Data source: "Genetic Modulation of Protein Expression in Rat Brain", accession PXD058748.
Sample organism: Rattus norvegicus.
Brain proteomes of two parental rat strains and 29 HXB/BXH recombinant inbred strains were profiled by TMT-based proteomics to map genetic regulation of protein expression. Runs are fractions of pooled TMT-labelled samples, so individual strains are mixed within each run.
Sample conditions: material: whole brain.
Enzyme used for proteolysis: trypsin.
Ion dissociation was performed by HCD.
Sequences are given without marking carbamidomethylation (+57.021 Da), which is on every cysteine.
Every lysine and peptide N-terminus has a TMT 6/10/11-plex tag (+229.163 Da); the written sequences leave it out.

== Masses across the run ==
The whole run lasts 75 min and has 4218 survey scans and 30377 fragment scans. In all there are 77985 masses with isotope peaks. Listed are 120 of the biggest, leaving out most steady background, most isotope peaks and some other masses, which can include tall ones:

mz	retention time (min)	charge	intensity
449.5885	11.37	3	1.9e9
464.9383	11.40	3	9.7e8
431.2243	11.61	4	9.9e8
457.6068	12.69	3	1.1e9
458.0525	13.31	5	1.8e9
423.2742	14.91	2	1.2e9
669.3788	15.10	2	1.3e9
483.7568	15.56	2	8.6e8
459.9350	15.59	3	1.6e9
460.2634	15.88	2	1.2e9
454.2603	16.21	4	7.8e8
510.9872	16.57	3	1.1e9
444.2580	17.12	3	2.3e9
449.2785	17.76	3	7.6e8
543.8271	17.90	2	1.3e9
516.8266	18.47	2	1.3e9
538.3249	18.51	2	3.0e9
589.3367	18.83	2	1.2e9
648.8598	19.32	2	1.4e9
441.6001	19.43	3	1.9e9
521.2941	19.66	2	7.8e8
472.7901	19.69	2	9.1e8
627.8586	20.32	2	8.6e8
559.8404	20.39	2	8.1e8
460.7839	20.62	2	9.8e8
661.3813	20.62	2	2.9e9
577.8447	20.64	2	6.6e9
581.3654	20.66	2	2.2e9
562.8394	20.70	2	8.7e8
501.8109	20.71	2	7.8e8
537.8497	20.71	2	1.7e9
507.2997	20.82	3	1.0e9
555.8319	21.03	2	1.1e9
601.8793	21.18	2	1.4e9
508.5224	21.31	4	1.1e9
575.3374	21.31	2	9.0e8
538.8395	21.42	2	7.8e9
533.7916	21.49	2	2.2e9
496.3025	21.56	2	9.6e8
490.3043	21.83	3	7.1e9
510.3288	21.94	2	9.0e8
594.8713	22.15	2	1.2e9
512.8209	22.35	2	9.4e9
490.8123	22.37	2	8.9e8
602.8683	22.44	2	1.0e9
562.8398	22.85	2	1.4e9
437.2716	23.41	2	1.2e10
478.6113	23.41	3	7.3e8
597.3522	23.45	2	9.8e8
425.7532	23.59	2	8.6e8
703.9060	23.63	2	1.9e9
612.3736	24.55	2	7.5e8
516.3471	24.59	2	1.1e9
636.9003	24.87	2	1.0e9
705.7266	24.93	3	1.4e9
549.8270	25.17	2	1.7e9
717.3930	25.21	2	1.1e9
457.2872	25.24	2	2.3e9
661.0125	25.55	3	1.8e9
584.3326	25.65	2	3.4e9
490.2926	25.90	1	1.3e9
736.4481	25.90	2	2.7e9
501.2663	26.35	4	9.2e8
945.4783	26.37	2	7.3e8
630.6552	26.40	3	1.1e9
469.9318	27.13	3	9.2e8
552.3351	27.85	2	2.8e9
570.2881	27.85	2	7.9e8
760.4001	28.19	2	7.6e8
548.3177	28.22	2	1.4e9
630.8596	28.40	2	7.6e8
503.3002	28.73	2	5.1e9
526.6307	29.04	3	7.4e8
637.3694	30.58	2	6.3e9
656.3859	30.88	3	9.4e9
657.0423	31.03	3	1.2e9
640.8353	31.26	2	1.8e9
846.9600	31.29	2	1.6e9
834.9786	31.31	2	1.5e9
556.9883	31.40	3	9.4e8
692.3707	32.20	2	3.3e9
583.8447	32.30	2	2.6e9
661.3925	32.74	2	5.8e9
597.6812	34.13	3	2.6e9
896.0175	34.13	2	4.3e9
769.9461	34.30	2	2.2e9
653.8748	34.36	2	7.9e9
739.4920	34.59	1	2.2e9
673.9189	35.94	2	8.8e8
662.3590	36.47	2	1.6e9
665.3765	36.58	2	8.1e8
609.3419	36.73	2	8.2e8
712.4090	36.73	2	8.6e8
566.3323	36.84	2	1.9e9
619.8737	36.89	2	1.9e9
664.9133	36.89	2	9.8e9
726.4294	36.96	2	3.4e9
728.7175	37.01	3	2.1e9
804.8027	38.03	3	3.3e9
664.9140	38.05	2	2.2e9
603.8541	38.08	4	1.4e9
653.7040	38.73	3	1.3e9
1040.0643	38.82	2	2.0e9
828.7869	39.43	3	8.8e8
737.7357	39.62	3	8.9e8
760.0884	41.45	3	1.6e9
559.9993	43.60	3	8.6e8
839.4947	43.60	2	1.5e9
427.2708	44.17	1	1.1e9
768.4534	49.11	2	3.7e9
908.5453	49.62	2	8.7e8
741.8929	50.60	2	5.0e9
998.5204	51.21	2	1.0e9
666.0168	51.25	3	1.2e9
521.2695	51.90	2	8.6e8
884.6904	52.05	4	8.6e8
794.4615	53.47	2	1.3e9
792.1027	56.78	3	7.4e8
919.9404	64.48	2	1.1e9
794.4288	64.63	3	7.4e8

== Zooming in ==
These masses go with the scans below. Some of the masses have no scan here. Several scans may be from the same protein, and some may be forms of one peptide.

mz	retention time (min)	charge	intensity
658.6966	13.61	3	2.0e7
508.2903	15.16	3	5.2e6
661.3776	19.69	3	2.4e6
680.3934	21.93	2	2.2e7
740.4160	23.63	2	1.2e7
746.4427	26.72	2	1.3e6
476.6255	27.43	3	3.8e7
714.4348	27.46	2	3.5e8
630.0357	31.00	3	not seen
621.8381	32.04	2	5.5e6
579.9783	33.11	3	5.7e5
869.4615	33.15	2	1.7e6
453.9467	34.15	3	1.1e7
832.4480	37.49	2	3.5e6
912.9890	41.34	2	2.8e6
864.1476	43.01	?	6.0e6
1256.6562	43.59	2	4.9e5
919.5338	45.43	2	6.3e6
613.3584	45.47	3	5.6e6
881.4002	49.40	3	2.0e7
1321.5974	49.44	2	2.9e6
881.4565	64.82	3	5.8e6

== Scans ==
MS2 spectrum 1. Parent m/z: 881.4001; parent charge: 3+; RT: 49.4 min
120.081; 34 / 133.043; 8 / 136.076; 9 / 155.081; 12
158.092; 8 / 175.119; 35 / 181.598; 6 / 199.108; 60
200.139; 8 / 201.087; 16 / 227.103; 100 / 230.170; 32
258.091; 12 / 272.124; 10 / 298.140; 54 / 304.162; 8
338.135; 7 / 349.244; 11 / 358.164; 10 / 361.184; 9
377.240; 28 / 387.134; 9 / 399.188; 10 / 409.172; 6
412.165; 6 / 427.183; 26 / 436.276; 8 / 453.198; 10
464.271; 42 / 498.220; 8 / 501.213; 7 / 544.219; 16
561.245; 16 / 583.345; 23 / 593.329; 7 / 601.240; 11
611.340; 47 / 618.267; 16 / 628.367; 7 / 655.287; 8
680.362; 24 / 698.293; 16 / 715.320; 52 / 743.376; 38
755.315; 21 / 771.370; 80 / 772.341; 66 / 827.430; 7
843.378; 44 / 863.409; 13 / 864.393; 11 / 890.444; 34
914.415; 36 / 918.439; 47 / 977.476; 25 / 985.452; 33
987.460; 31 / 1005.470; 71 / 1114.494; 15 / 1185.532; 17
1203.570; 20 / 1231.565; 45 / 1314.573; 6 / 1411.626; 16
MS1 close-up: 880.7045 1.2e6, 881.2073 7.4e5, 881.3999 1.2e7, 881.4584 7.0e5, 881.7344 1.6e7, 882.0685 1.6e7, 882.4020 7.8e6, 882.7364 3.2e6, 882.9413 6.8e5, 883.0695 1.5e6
Potential peptides: {"FSFCFSPEPEAEAAAGPGPCER": "firm"}
Peak identities: 175.119 -> y1 | 304.162 -> y2 | 561.245 -> y4 | 618.267 -> y5 | 715.320 -> y6 | 358.164 -> y6++ | 772.341 -> y7 | 843.378 -> y8 | 914.415 -> y9 | 985.452 -> y10 | 1114.494 -> y11 | 1185.532 -> y12 | 1314.573 -> y13 | 1411.626 -> y14 | 377.240 -> b1 | 464.271 -> b2 | 611.340 -> b3 | 771.370 -> b4 | 918.439 -> b5 | 1005.470 -> b6 | 1231.565 -> b8 | 158.092 -> y1-NH3 | 544.219 -> y4-NH3 | 272.124 -> y4-H2O++ | 601.240 -> y5-NH3 | 698.293 -> y6-NH3 | 755.315 -> y7-NH3 | 593.329 -> b3-H2O | 987.460 -> b6-H2O | 349.244 -> a1 | 436.276 -> a2 | 583.345 -> a3 | 743.376 -> a4 | 890.444 -> a5 | 977.476 -> a6 | 1203.570 -> a8 | 155.081 -> int GP | 199.108 -> int PE-CO | 201.087 -> int EA | 227.103 -> int PE | 258.091 -> int PC | 298.140 -> int PEA | 387.134 -> int PCE | 412.165 -> int PGPC | 427.183 -> int EPEA | 453.198 -> int PEPE | 498.220 -> int PEAEA | 120.081 -> immonium F | 133.043 -> immonium C(cam) | 230.170 -> tag ion

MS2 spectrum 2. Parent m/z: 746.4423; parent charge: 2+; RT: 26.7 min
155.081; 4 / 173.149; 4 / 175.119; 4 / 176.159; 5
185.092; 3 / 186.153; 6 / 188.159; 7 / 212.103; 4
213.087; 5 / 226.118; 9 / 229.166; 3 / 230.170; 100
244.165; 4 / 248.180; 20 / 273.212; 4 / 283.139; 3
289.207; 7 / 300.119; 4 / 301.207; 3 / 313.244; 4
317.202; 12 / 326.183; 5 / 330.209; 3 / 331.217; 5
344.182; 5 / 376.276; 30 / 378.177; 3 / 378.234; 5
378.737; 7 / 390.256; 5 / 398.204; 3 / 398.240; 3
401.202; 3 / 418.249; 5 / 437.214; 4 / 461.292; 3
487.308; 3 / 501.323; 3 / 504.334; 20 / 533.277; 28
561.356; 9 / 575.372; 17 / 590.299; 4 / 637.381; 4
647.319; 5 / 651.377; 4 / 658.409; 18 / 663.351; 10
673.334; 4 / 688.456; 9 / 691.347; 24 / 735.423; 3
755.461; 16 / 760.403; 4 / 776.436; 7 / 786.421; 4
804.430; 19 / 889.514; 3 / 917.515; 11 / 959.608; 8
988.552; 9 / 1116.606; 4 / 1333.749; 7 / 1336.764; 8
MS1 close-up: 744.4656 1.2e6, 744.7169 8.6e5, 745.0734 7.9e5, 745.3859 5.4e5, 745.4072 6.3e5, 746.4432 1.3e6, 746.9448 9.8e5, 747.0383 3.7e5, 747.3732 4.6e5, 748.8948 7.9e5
Potential peptides: {"STDGTILAQK": "firm"}
Peak identities: 376.276 -> y1 | 504.334 -> y2 | 575.372 -> y3 | 688.456 -> y4 | 959.608 -> y7 | 317.202 -> b1 | 418.249 -> b2 | 533.277 -> b3 | 590.299 -> b4 | 691.347 -> b5 | 804.430 -> b6 | 917.515 -> b7 | 988.552 -> b8 | 1116.606 -> b9 | 487.308 -> y2-NH3 | 673.334 -> b5-H2O | 786.421 -> b6-H2O | 289.207 -> a1 | 390.256 -> a2 | 663.351 -> a5 | 776.436 -> a6 | 889.514 -> a7 | 230.170 -> tag ion

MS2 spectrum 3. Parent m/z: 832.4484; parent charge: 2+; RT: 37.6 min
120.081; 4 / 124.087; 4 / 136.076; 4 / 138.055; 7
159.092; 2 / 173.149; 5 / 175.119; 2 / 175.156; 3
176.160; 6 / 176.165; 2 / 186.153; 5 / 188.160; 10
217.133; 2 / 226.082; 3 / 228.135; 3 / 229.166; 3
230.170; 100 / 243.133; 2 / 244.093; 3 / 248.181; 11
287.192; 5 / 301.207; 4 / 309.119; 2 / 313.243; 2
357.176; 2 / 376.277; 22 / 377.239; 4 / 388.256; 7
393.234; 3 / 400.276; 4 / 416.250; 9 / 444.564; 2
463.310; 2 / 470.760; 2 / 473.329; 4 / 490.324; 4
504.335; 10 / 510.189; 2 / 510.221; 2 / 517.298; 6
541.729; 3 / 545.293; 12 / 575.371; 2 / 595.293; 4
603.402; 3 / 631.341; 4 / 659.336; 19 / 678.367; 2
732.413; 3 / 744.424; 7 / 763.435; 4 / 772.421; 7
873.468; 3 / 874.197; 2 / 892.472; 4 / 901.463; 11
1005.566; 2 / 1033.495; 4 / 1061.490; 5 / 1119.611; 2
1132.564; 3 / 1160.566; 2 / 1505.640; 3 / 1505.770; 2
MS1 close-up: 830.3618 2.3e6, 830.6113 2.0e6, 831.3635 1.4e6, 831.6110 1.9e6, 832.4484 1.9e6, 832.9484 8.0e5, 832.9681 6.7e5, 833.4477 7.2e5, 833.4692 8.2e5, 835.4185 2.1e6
Potential peptides: {"WENLECVQK": "firm"}
Peak identities: 376.277 -> y1 | 504.335 -> y2 | 603.402 -> y3 | 763.435 -> y4 | 892.472 -> y5 | 1005.566 -> y6 | 1119.611 -> y7 | 416.250 -> b1 | 545.293 -> b2 | 659.336 -> b3 | 772.421 -> b4 | 901.463 -> b5 | 1061.490 -> b6 | 1160.566 -> b7 | 388.256 -> a1 | 517.298 -> a2 | 631.341 -> a3 | 744.424 -> a4 | 873.468 -> a5 | 1033.495 -> a6 | 1132.564 -> a7 | 357.176 -> int ENL | 159.092 -> immonium W | 230.170 -> tag ion

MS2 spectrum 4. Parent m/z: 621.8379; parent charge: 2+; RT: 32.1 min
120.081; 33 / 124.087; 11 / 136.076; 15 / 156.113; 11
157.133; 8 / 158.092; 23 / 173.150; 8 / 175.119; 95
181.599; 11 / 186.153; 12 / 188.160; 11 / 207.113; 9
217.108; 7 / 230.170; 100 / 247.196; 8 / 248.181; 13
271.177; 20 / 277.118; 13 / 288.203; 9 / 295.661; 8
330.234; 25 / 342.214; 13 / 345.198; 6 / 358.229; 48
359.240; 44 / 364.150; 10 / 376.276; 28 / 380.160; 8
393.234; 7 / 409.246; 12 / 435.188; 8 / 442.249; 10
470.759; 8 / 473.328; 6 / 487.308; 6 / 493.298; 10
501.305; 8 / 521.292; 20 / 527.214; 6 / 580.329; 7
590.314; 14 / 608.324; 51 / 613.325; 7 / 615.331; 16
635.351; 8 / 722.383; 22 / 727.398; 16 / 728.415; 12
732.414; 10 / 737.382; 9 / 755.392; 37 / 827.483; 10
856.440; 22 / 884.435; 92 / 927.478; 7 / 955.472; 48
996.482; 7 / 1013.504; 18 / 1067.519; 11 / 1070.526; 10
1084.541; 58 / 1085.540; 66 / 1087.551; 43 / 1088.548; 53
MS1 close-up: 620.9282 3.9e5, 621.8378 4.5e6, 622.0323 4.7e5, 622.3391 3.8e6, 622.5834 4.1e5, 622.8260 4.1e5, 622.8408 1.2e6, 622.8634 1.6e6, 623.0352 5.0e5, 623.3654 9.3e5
Potential peptides: {"QYSFEALR": "firm"}
Peak identities: 175.119 -> y1 | 288.203 -> y2 | 359.240 -> y3 | 635.351 -> y5 | 722.383 -> y6 | 358.229 -> b1 | 521.292 -> b2 | 608.324 -> b3 | 755.392 -> b4 | 884.435 -> b5 | 955.472 -> b6 | 158.092 -> y1-NH3 | 271.177 -> y2-NH3 | 342.214 -> y3-NH3 | 590.314 -> b3-H2O | 737.382 -> b4-H2O | 330.234 -> a1 | 493.298 -> a2 | 580.329 -> a3 | 727.398 -> a4 | 856.440 -> a5 | 927.478 -> a6 | 613.325 -> precursor-NH3++ | 277.118 -> int FE | 364.150 -> int SFE | 435.188 -> int SFEA | 527.214 -> int YSFE | 120.081 -> immonium F | 136.076 -> immonium Y | 230.170 -> tag ion

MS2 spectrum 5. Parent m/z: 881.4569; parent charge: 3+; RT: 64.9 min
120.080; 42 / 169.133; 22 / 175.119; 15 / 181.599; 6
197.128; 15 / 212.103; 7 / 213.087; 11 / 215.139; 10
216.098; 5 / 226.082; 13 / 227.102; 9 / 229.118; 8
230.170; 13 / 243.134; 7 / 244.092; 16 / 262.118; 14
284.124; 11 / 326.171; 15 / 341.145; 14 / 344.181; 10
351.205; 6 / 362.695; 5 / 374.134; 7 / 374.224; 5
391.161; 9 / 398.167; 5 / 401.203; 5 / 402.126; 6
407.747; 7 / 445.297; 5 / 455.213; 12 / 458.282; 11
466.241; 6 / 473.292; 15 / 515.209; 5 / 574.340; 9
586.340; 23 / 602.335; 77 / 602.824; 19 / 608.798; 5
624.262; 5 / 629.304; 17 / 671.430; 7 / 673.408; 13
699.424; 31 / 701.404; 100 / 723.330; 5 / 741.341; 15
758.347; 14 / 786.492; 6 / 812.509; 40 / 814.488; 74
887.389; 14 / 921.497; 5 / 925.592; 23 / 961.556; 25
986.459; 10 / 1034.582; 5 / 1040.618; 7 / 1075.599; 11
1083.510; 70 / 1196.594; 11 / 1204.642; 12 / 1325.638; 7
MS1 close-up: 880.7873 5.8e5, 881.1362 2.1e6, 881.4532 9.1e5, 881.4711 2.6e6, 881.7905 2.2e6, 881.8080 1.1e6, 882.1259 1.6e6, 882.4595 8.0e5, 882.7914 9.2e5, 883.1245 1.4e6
Potential peptides: {"SGVEVLFNELEIPVEEYSFGR": "firm"}
Peak identities: 175.119 -> y1 | 466.241 -> y4 | 629.304 -> y5 | 758.347 -> y6 | 887.389 -> y7 | 986.459 -> y8 | 1083.510 -> y9 | 1196.594 -> y10 | 1325.638 -> y11 | 374.224 -> b2 | 473.292 -> b3 | 602.335 -> b4 | 701.404 -> b5 | 814.488 -> b6 | 961.556 -> b7 | 1075.599 -> b8 | 1204.642 -> b9 | 445.297 -> a3 | 574.340 -> a4 | 673.408 -> a5 | 786.492 -> a6 | 169.133 -> int PV-CO | 197.128 -> int PV | 215.139 -> int EL-CO | 216.098 -> int NE-CO | 226.082 -> int NE-H2O | 229.118 -> int VE | 243.134 -> int EL | 244.092 -> int NE | 262.118 -> int FN | 326.171 -> int PVE | 391.161 -> int FNE | 455.213 -> int PVEE | 120.080 -> immonium F | 230.170 -> tag ion

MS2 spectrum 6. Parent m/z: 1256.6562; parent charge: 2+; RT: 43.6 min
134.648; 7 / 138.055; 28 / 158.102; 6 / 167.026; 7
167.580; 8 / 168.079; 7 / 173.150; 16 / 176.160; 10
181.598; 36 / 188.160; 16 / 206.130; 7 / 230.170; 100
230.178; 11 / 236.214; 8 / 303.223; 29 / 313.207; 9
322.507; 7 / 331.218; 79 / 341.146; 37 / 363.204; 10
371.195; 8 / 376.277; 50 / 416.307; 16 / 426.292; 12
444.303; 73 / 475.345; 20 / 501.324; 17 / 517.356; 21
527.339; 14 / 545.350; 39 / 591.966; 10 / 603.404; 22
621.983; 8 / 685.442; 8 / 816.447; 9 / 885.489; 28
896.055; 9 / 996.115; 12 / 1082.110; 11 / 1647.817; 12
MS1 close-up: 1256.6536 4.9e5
Potential peptides: {"TLTPAGDLQETFSGM(+15.99)DQVK": "good"}
Peak identities: 376.277 -> y1 | 475.345 -> y2 | 603.404 -> y3 | 331.218 -> b1 | 444.303 -> b2 | 545.350 -> b3 | 885.489 -> b7 | 426.292 -> b2-H2O | 527.339 -> b3-H2O | 303.223 -> a1 | 416.307 -> a2 | 517.356 -> a3 | 341.146 -> int PAGD | 371.195 -> int LQE | 230.170 -> tag ion

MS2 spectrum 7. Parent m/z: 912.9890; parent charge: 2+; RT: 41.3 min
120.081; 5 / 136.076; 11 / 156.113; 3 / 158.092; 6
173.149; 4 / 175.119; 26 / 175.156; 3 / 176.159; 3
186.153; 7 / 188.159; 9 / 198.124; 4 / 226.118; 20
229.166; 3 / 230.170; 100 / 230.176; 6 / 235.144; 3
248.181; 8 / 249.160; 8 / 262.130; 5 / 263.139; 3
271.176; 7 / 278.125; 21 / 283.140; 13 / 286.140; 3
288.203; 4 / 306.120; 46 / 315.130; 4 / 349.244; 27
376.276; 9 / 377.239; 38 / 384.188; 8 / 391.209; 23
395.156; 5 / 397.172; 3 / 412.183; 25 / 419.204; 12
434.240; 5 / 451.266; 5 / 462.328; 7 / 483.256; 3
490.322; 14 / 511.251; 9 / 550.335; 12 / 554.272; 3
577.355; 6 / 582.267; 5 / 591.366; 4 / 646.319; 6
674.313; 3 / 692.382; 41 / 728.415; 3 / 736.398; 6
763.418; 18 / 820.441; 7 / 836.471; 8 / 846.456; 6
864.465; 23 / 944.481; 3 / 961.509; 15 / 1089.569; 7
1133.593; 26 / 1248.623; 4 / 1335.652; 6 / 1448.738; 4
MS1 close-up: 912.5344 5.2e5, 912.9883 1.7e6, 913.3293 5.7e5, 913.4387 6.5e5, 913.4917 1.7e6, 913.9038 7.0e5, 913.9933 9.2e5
Potential peptides: {"FISDATPQGEVYLR": "firm"}
Peak identities: 175.119 -> y1 | 288.203 -> y2 | 451.266 -> y3 | 550.335 -> y4 | 736.398 -> y6 | 1133.593 -> y10 | 1248.623 -> y11 | 1335.652 -> y12 | 1448.738 -> y13 | 377.239 -> b1 | 490.322 -> b2 | 577.355 -> b3 | 692.382 -> b4 | 763.418 -> b5 | 864.465 -> b6 | 1089.569 -> b8 | 158.092 -> y1-NH3 | 271.176 -> y2-NH3 | 434.240 -> y3-NH3 | 944.481 -> y8-NH3 | 846.456 -> b6-H2O | 349.244 -> a1 | 462.328 -> a2 | 836.471 -> a6 | 198.124 -> int PQ-CO | 226.118 -> int PQ | 235.144 -> int VY-CO | 263.139 -> int VY | 283.140 -> int PQG | 286.140 -> int GEV | 315.130 -> int QGE | 384.188 -> int TPQG | 412.183 -> int PQGE | 511.251 -> int PQGEV | 674.313 -> int PQGEVY | 120.081 -> immonium F | 136.076 -> immonium Y | 230.170 -> tag ion

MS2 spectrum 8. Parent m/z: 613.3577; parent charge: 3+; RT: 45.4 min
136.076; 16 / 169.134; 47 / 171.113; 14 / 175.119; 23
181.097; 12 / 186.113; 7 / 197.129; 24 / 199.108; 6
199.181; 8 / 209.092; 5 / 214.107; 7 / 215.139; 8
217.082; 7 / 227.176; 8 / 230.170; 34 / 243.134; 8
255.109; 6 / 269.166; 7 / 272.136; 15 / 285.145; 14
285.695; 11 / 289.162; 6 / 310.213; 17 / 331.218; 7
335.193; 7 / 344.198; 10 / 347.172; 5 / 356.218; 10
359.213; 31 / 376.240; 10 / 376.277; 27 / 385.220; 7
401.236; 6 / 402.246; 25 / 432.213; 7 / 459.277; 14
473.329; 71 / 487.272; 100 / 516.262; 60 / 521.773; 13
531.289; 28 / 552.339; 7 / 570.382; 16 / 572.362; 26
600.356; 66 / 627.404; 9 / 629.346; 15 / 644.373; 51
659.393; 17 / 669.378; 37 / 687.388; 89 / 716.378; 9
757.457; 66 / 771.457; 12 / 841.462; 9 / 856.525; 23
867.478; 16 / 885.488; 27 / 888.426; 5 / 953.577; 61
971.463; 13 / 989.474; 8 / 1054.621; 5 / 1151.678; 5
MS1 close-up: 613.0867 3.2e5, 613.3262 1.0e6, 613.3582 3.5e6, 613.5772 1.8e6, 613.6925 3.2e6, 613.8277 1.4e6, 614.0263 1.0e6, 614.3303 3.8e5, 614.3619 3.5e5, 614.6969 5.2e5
Potential peptides: {"EQLSPTPVLLEINR": "firm"}
Peak identities: 175.119 -> y1 | 289.162 -> y2 | 402.246 -> y3 | 531.289 -> y4 | 644.373 -> y5 | 757.457 -> y6 | 856.525 -> y7 | 953.577 -> y8 | 1054.621 -> y9 | 1151.678 -> y10 | 359.213 -> b1 | 487.272 -> b2 | 600.356 -> b3 | 687.388 -> b4 | 885.488 -> b6 | 272.136 -> y2-NH3 | 385.220 -> y3-NH3 | 669.378 -> b4-H2O | 867.478 -> b6-H2O | 331.218 -> a1 | 459.277 -> a2 | 572.362 -> a3 | 659.393 -> a4 | 169.134 -> int PV-CO | 171.113 -> int PT-CO | 181.097 -> int PT-H2O | 197.129 -> int PV | 199.108 -> int PT | 199.181 -> int LL-CO | 215.139 -> int LE-CO | 227.176 -> int LL | 243.134 -> int LE | 310.213 -> int PVL | 356.218 -> int LLE | 552.339 -> int PVLLE | 230.170 -> tag ion

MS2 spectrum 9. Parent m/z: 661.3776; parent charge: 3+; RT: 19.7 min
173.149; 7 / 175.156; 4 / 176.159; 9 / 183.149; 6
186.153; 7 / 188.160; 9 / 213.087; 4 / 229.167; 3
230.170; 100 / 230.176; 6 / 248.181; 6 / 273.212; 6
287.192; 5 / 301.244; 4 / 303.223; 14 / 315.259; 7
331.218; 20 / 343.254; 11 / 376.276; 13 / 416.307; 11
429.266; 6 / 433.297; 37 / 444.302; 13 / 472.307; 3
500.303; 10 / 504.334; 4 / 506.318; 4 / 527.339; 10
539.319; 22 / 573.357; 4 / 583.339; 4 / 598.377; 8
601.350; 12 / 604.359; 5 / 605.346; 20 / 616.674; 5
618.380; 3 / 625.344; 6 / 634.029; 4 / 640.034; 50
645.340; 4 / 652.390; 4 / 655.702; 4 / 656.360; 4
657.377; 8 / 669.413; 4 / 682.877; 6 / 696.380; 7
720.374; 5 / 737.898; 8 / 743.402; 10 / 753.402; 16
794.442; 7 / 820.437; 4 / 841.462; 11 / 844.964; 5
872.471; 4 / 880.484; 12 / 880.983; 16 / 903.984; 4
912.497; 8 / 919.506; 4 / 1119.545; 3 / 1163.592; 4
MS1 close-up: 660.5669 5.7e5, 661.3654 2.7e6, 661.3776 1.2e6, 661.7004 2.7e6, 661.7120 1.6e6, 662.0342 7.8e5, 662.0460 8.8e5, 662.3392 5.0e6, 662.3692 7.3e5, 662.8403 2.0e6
Potential peptides: {"LYKENEENQK": "good"}
Peak identities: 376.276 -> y1 | 504.334 -> y2 | 618.380 -> y3 | 1119.545 -> y7 | 820.437 -> y9++ | 343.254 -> b1 | 506.318 -> b2 | 682.877 -> b7++ | 601.350 -> y3-NH3 | 315.259 -> a1 | 655.702 -> precursor-NH3+++ | 230.170 -> tag ion

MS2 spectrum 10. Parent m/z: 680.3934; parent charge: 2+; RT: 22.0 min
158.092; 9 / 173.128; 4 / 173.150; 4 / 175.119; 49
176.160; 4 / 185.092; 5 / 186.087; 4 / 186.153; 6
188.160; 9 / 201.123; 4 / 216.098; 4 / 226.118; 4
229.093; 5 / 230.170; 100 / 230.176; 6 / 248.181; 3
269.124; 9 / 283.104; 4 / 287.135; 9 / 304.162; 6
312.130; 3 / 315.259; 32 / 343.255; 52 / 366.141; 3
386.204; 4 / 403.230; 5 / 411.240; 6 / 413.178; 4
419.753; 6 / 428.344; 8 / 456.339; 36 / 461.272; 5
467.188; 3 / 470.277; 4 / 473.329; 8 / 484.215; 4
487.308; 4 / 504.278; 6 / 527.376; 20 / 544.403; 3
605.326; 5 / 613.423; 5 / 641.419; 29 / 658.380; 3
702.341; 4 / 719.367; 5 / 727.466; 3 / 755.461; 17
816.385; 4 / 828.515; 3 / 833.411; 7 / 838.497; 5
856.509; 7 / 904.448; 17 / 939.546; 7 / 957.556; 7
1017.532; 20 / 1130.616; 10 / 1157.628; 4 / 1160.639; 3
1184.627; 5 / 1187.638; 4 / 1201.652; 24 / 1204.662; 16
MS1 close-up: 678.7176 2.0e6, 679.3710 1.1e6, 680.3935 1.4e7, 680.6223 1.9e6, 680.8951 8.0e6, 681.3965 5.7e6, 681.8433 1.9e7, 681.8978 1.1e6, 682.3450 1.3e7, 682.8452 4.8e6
Potential peptides: {"LIANNTTVER": "firm"}
Peak identities: 175.119 -> y1 | 304.162 -> y2 | 403.230 -> y3 | 504.278 -> y4 | 605.326 -> y5 | 719.367 -> y6 | 833.411 -> y7 | 904.448 -> y8 | 1017.532 -> y9 | 343.255 -> b1 | 456.339 -> b2 | 527.376 -> b3 | 641.419 -> b4 | 755.461 -> b5 | 856.509 -> b6 | 957.556 -> b7 | 158.092 -> y1-NH3 | 287.135 -> y2-NH3 | 386.204 -> y3-NH3 | 702.341 -> y6-NH3 | 816.385 -> y7-NH3 | 838.497 -> b6-H2O | 939.546 -> b7-H2O | 315.259 -> a1 | 428.344 -> a2 | 613.423 -> a4 | 727.466 -> a5 | 828.515 -> a6 | 173.128 -> int TV-CO | 186.087 -> int AN | 201.123 -> int TV | 216.098 -> int NT | 229.093 -> int NN | 230.170 -> tag ion

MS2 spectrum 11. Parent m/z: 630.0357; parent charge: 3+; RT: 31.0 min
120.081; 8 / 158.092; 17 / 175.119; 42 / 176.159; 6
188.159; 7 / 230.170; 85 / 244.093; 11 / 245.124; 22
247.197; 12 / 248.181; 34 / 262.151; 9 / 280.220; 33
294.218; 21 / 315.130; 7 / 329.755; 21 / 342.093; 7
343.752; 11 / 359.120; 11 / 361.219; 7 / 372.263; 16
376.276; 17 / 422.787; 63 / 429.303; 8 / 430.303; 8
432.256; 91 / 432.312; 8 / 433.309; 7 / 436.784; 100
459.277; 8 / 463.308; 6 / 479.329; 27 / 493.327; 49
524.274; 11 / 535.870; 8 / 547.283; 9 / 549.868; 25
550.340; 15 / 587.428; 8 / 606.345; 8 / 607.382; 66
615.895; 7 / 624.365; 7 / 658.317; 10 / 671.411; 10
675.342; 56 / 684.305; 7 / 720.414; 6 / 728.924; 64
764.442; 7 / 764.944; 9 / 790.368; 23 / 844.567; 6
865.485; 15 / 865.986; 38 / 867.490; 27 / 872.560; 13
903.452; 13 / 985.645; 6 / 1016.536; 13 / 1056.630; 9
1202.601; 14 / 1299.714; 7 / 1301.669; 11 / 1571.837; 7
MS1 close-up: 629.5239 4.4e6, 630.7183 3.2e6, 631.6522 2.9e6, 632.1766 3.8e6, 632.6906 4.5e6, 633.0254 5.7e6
Potential peptides: {"KVGELLDQDAVSR": "firm"}
Peak identities: 175.119 -> y1 | 262.151 -> y2 | 361.219 -> y3 | 432.256 -> y4 | 547.283 -> y5 | 675.342 -> y6 | 790.368 -> y7 | 903.452 -> y8 | 1016.536 -> y9 | 1202.601 -> y11 | 1301.669 -> y12 | 587.428 -> b1 | 294.218 -> b1++ | 343.752 -> b2++ | 372.263 -> b3++ | 872.560 -> b4 | 436.784 -> b4++ | 985.645 -> b5 | 493.327 -> b5++ | 549.868 -> b6++ | 607.382 -> b7++ | 671.411 -> b8++ | 728.924 -> b9++ | 764.442 -> b10++ | 158.092 -> y1-NH3 | 245.124 -> y2-NH3 | 658.317 -> y6-NH3 | 720.414 -> b9-NH3++ | 844.567 -> a4 | 624.365 -> precursor-NH3+++ | 244.093 -> int DQ | 315.130 -> int QDA | 359.120 -> int DQD | 230.170 -> tag ion | 764.944 -> b10++ M+1

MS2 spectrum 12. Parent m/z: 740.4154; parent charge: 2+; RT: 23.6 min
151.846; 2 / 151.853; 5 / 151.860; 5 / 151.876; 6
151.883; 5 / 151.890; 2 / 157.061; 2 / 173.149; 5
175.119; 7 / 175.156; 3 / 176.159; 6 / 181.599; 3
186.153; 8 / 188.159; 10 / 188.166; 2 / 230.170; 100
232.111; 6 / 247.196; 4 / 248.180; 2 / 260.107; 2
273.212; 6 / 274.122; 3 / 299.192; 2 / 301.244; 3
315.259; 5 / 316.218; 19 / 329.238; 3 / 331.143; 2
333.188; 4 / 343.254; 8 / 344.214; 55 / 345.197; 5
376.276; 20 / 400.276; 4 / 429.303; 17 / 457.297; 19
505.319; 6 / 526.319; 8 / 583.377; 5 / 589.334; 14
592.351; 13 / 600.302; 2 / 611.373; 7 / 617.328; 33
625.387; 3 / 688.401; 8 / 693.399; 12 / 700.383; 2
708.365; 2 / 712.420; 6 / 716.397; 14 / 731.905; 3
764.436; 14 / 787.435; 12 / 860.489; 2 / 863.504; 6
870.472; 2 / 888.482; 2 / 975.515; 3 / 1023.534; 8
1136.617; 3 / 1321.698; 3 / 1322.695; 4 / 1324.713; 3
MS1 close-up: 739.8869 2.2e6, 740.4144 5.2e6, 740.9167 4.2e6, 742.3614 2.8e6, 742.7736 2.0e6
Potential peptides: {"NICVATSEK": "firm"}
Peak identities: 376.276 -> y1 | 505.319 -> y2 | 592.351 -> y3 | 693.399 -> y4 | 764.436 -> y5 | 863.504 -> y6 | 1023.534 -> y7 | 1136.617 -> y8 | 344.214 -> b1 | 457.297 -> b2 | 617.328 -> b3 | 716.397 -> b4 | 787.435 -> b5 | 888.482 -> b6 | 975.515 -> b7 | 600.302 -> b3-NH3 | 870.472 -> b6-H2O | 316.218 -> a1 | 429.303 -> a2 | 589.334 -> a3 | 688.401 -> a4 | 860.489 -> a6 | 731.905 -> precursor-NH3++ | 232.111 -> int CV-CO | 260.107 -> int CV | 274.122 -> int IC | 331.143 -> int CVA | 230.170 -> tag ion

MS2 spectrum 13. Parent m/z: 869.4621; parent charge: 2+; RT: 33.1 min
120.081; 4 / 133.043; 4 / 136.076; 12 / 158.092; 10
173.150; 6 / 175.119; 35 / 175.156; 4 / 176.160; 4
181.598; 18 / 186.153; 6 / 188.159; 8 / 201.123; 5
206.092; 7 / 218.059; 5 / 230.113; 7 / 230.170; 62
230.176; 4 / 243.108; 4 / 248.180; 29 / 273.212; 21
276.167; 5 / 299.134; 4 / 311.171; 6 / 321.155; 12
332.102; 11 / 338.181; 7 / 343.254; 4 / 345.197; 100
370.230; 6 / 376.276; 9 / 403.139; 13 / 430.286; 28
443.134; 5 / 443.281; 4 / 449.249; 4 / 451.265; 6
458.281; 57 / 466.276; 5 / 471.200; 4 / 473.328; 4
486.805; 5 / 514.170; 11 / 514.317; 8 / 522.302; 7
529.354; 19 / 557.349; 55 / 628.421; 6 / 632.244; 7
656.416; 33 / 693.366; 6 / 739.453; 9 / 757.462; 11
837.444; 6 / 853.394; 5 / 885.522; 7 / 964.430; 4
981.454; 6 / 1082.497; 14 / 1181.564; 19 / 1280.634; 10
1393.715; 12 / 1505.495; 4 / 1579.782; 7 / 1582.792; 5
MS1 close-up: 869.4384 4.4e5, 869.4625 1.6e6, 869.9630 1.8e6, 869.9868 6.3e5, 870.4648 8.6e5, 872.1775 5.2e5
Potential peptides: {"DLVVTQCGNAIYR": "firm"}
Peak identities: 175.119 -> y1 | 338.181 -> y2 | 451.265 -> y3 | 522.302 -> y4 | 693.366 -> y6 | 853.394 -> y7 | 981.454 -> y8 | 1082.497 -> y9 | 1181.564 -> y10 | 1280.634 -> y11 | 1393.715 -> y12 | 345.197 -> b1 | 458.281 -> b2 | 557.349 -> b3 | 656.416 -> b4 | 757.462 -> b5 | 885.522 -> b6 | 158.092 -> y1-NH3 | 321.155 -> y2-NH3 | 964.430 -> y8-NH3 | 739.453 -> b5-H2O | 430.286 -> a2 | 529.354 -> a3 | 628.421 -> a4 | 201.123 -> int VT | 218.059 -> int CG | 230.113 -> int TQ | 243.108 -> int GNA | 332.102 -> int CGN | 403.139 -> int CGNA | 133.043 -> immonium C(cam) | 136.076 -> immonium Y | 230.170 -> tag ion

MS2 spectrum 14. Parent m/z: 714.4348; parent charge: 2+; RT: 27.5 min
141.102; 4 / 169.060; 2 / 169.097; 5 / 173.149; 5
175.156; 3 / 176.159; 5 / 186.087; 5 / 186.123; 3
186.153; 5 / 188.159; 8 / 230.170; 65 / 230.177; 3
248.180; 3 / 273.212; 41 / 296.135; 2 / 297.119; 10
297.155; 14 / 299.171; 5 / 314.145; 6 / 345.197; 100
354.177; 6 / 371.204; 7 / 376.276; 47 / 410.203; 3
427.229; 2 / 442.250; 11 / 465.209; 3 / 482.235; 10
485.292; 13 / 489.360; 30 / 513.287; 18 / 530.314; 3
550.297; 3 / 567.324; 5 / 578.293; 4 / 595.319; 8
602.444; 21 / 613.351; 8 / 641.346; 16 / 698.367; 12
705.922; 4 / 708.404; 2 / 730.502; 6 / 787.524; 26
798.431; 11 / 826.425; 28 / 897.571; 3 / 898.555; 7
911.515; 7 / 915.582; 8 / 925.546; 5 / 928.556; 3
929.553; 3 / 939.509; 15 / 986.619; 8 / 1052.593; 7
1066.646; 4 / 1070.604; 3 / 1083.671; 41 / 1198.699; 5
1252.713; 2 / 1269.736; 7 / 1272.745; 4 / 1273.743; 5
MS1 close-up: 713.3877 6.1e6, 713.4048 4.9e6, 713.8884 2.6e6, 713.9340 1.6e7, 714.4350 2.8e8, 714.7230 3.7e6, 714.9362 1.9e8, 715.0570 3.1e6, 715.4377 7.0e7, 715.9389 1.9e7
Potential peptides: {"DPAQGQLLK": "firm"}
Peak identities: 376.276 -> y1 | 489.360 -> y2 | 602.444 -> y3 | 730.502 -> y4 | 787.524 -> y5 | 915.582 -> y6 | 986.619 -> y7 | 1083.671 -> y8 | 345.197 -> b1 | 442.250 -> b2 | 513.287 -> b3 | 641.346 -> b4 | 698.367 -> b5 | 826.425 -> b6 | 939.509 -> b7 | 1052.593 -> b8 | 898.555 -> y6-NH3 | 1066.646 -> y8-NH3 | 485.292 -> a3 | 613.351 -> a4 | 798.431 -> a6 | 911.515 -> a7 | 705.922 -> precursor-NH3++ | 141.102 -> int PA-CO | 169.097 -> int PA | 186.087 -> int QG | 297.155 -> int PAQ | 299.171 -> int GQL | 314.145 -> int QGQ | 354.177 -> int PAQG | 427.229 -> int QGQL | 482.235 -> int PAQGQ | 595.319 -> int PAQGQL | 230.170 -> tag ion

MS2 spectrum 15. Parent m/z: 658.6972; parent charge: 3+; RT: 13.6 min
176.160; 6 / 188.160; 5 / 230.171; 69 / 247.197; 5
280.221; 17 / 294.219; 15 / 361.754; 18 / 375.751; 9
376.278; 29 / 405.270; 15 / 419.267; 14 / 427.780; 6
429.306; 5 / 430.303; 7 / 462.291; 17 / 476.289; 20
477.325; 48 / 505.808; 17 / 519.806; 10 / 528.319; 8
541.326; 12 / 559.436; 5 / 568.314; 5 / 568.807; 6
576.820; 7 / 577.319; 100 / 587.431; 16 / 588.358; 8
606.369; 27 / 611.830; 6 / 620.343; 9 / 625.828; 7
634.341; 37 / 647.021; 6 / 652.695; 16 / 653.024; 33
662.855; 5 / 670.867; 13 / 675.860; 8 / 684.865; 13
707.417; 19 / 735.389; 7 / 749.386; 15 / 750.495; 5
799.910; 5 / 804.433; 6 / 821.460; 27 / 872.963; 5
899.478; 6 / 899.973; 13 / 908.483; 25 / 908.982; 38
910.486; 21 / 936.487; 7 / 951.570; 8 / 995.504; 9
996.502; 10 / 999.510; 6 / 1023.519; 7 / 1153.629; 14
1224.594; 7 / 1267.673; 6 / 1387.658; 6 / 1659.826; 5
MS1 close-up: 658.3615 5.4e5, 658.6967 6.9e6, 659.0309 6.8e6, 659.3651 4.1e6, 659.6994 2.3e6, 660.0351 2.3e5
Potential peptides: {"KYSNSDNTETK": "firm"}
Peak identities: 376.278 -> y1 | 477.325 -> y2 | 606.369 -> y3 | 707.417 -> y4 | 821.460 -> y5 | 936.487 -> y6 | 1023.519 -> y7 | 1224.594 -> y9 | 1387.658 -> y10 | 587.431 -> b1 | 294.219 -> b1++ | 750.495 -> b2 | 375.751 -> b2++ | 419.267 -> b3++ | 951.570 -> b4 | 476.289 -> b4++ | 519.806 -> b5++ | 1153.629 -> b6 | 577.319 -> b6++ | 1267.673 -> b7 | 634.341 -> b7++ | 684.865 -> b8++ | 749.386 -> b9++ | 799.910 -> b10++ | 588.358 -> y3-H2O | 804.433 -> y5-NH3 | 568.314 -> b6-H2O++ | 568.807 -> b6-NH3++ | 625.828 -> b7-NH3++ | 675.860 -> b8-H2O++ | 559.436 -> a1 | 652.695 -> precursor-H2O+++ | 653.024 -> precursor-NH3+++ | 230.171 -> tag ion

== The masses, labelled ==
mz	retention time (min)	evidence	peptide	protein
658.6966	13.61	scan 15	KYSNSDNTETK	Gpr158
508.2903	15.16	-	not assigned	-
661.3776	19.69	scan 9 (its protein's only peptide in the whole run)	LYKENEENQK	Rnf34 (rests on one peptide)
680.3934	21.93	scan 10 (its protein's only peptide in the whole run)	LIANNTTVER	Actl6a (rests on one peptide)
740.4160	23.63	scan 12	NICVATSEK	Grm2
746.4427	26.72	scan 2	STDGTILAQK	Gpr158
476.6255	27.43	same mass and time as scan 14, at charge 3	DPAQGQLLK	Gpd1
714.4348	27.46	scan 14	DPAQGQLLK	Gpd1
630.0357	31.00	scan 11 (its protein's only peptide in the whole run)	KVGELLDQDAVSR	Adprs (rests on one peptide)
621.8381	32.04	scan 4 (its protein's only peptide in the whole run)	QYSFEALR	Lrrc8b (rests on one peptide)
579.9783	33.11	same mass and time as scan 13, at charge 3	DLVVTQCGNAIYR	Gucy1b1
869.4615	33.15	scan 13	DLVVTQCGNAIYR	Gucy1b1
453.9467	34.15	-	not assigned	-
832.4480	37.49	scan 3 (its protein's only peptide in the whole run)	WENLECVQK	Mrc1 (rests on one peptide)
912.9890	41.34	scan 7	FISDATPQGEVYLR	Tbc1d7
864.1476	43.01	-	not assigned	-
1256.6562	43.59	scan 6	TLTPAGDLQETFSGM(+15.99)DQVK	Pitrm1
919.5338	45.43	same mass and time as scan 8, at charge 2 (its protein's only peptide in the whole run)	EQLSPTPVLLEINR	Astn2 (rests on one peptide)
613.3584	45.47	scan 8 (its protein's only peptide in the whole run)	EQLSPTPVLLEINR	Astn2 (rests on one peptide)
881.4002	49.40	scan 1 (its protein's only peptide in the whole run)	FSFCFSPEPEAEAAAGPGPCER	Sqstm1 (rests on one peptide)
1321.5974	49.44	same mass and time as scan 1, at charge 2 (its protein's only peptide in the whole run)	FSFCFSPEPEAEAAAGPGPCER	Sqstm1 (rests on one peptide)
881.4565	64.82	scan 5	SGVEVLFNELEIPVEEYSFGR	Myo1b

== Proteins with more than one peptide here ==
- Scans 2 and 15: 2 peptides of G protein-coupled receptor 158 (Gpr158, A0A0A0MY13). These scans cover residues 64-73 and 965-975 of its 1227 residues.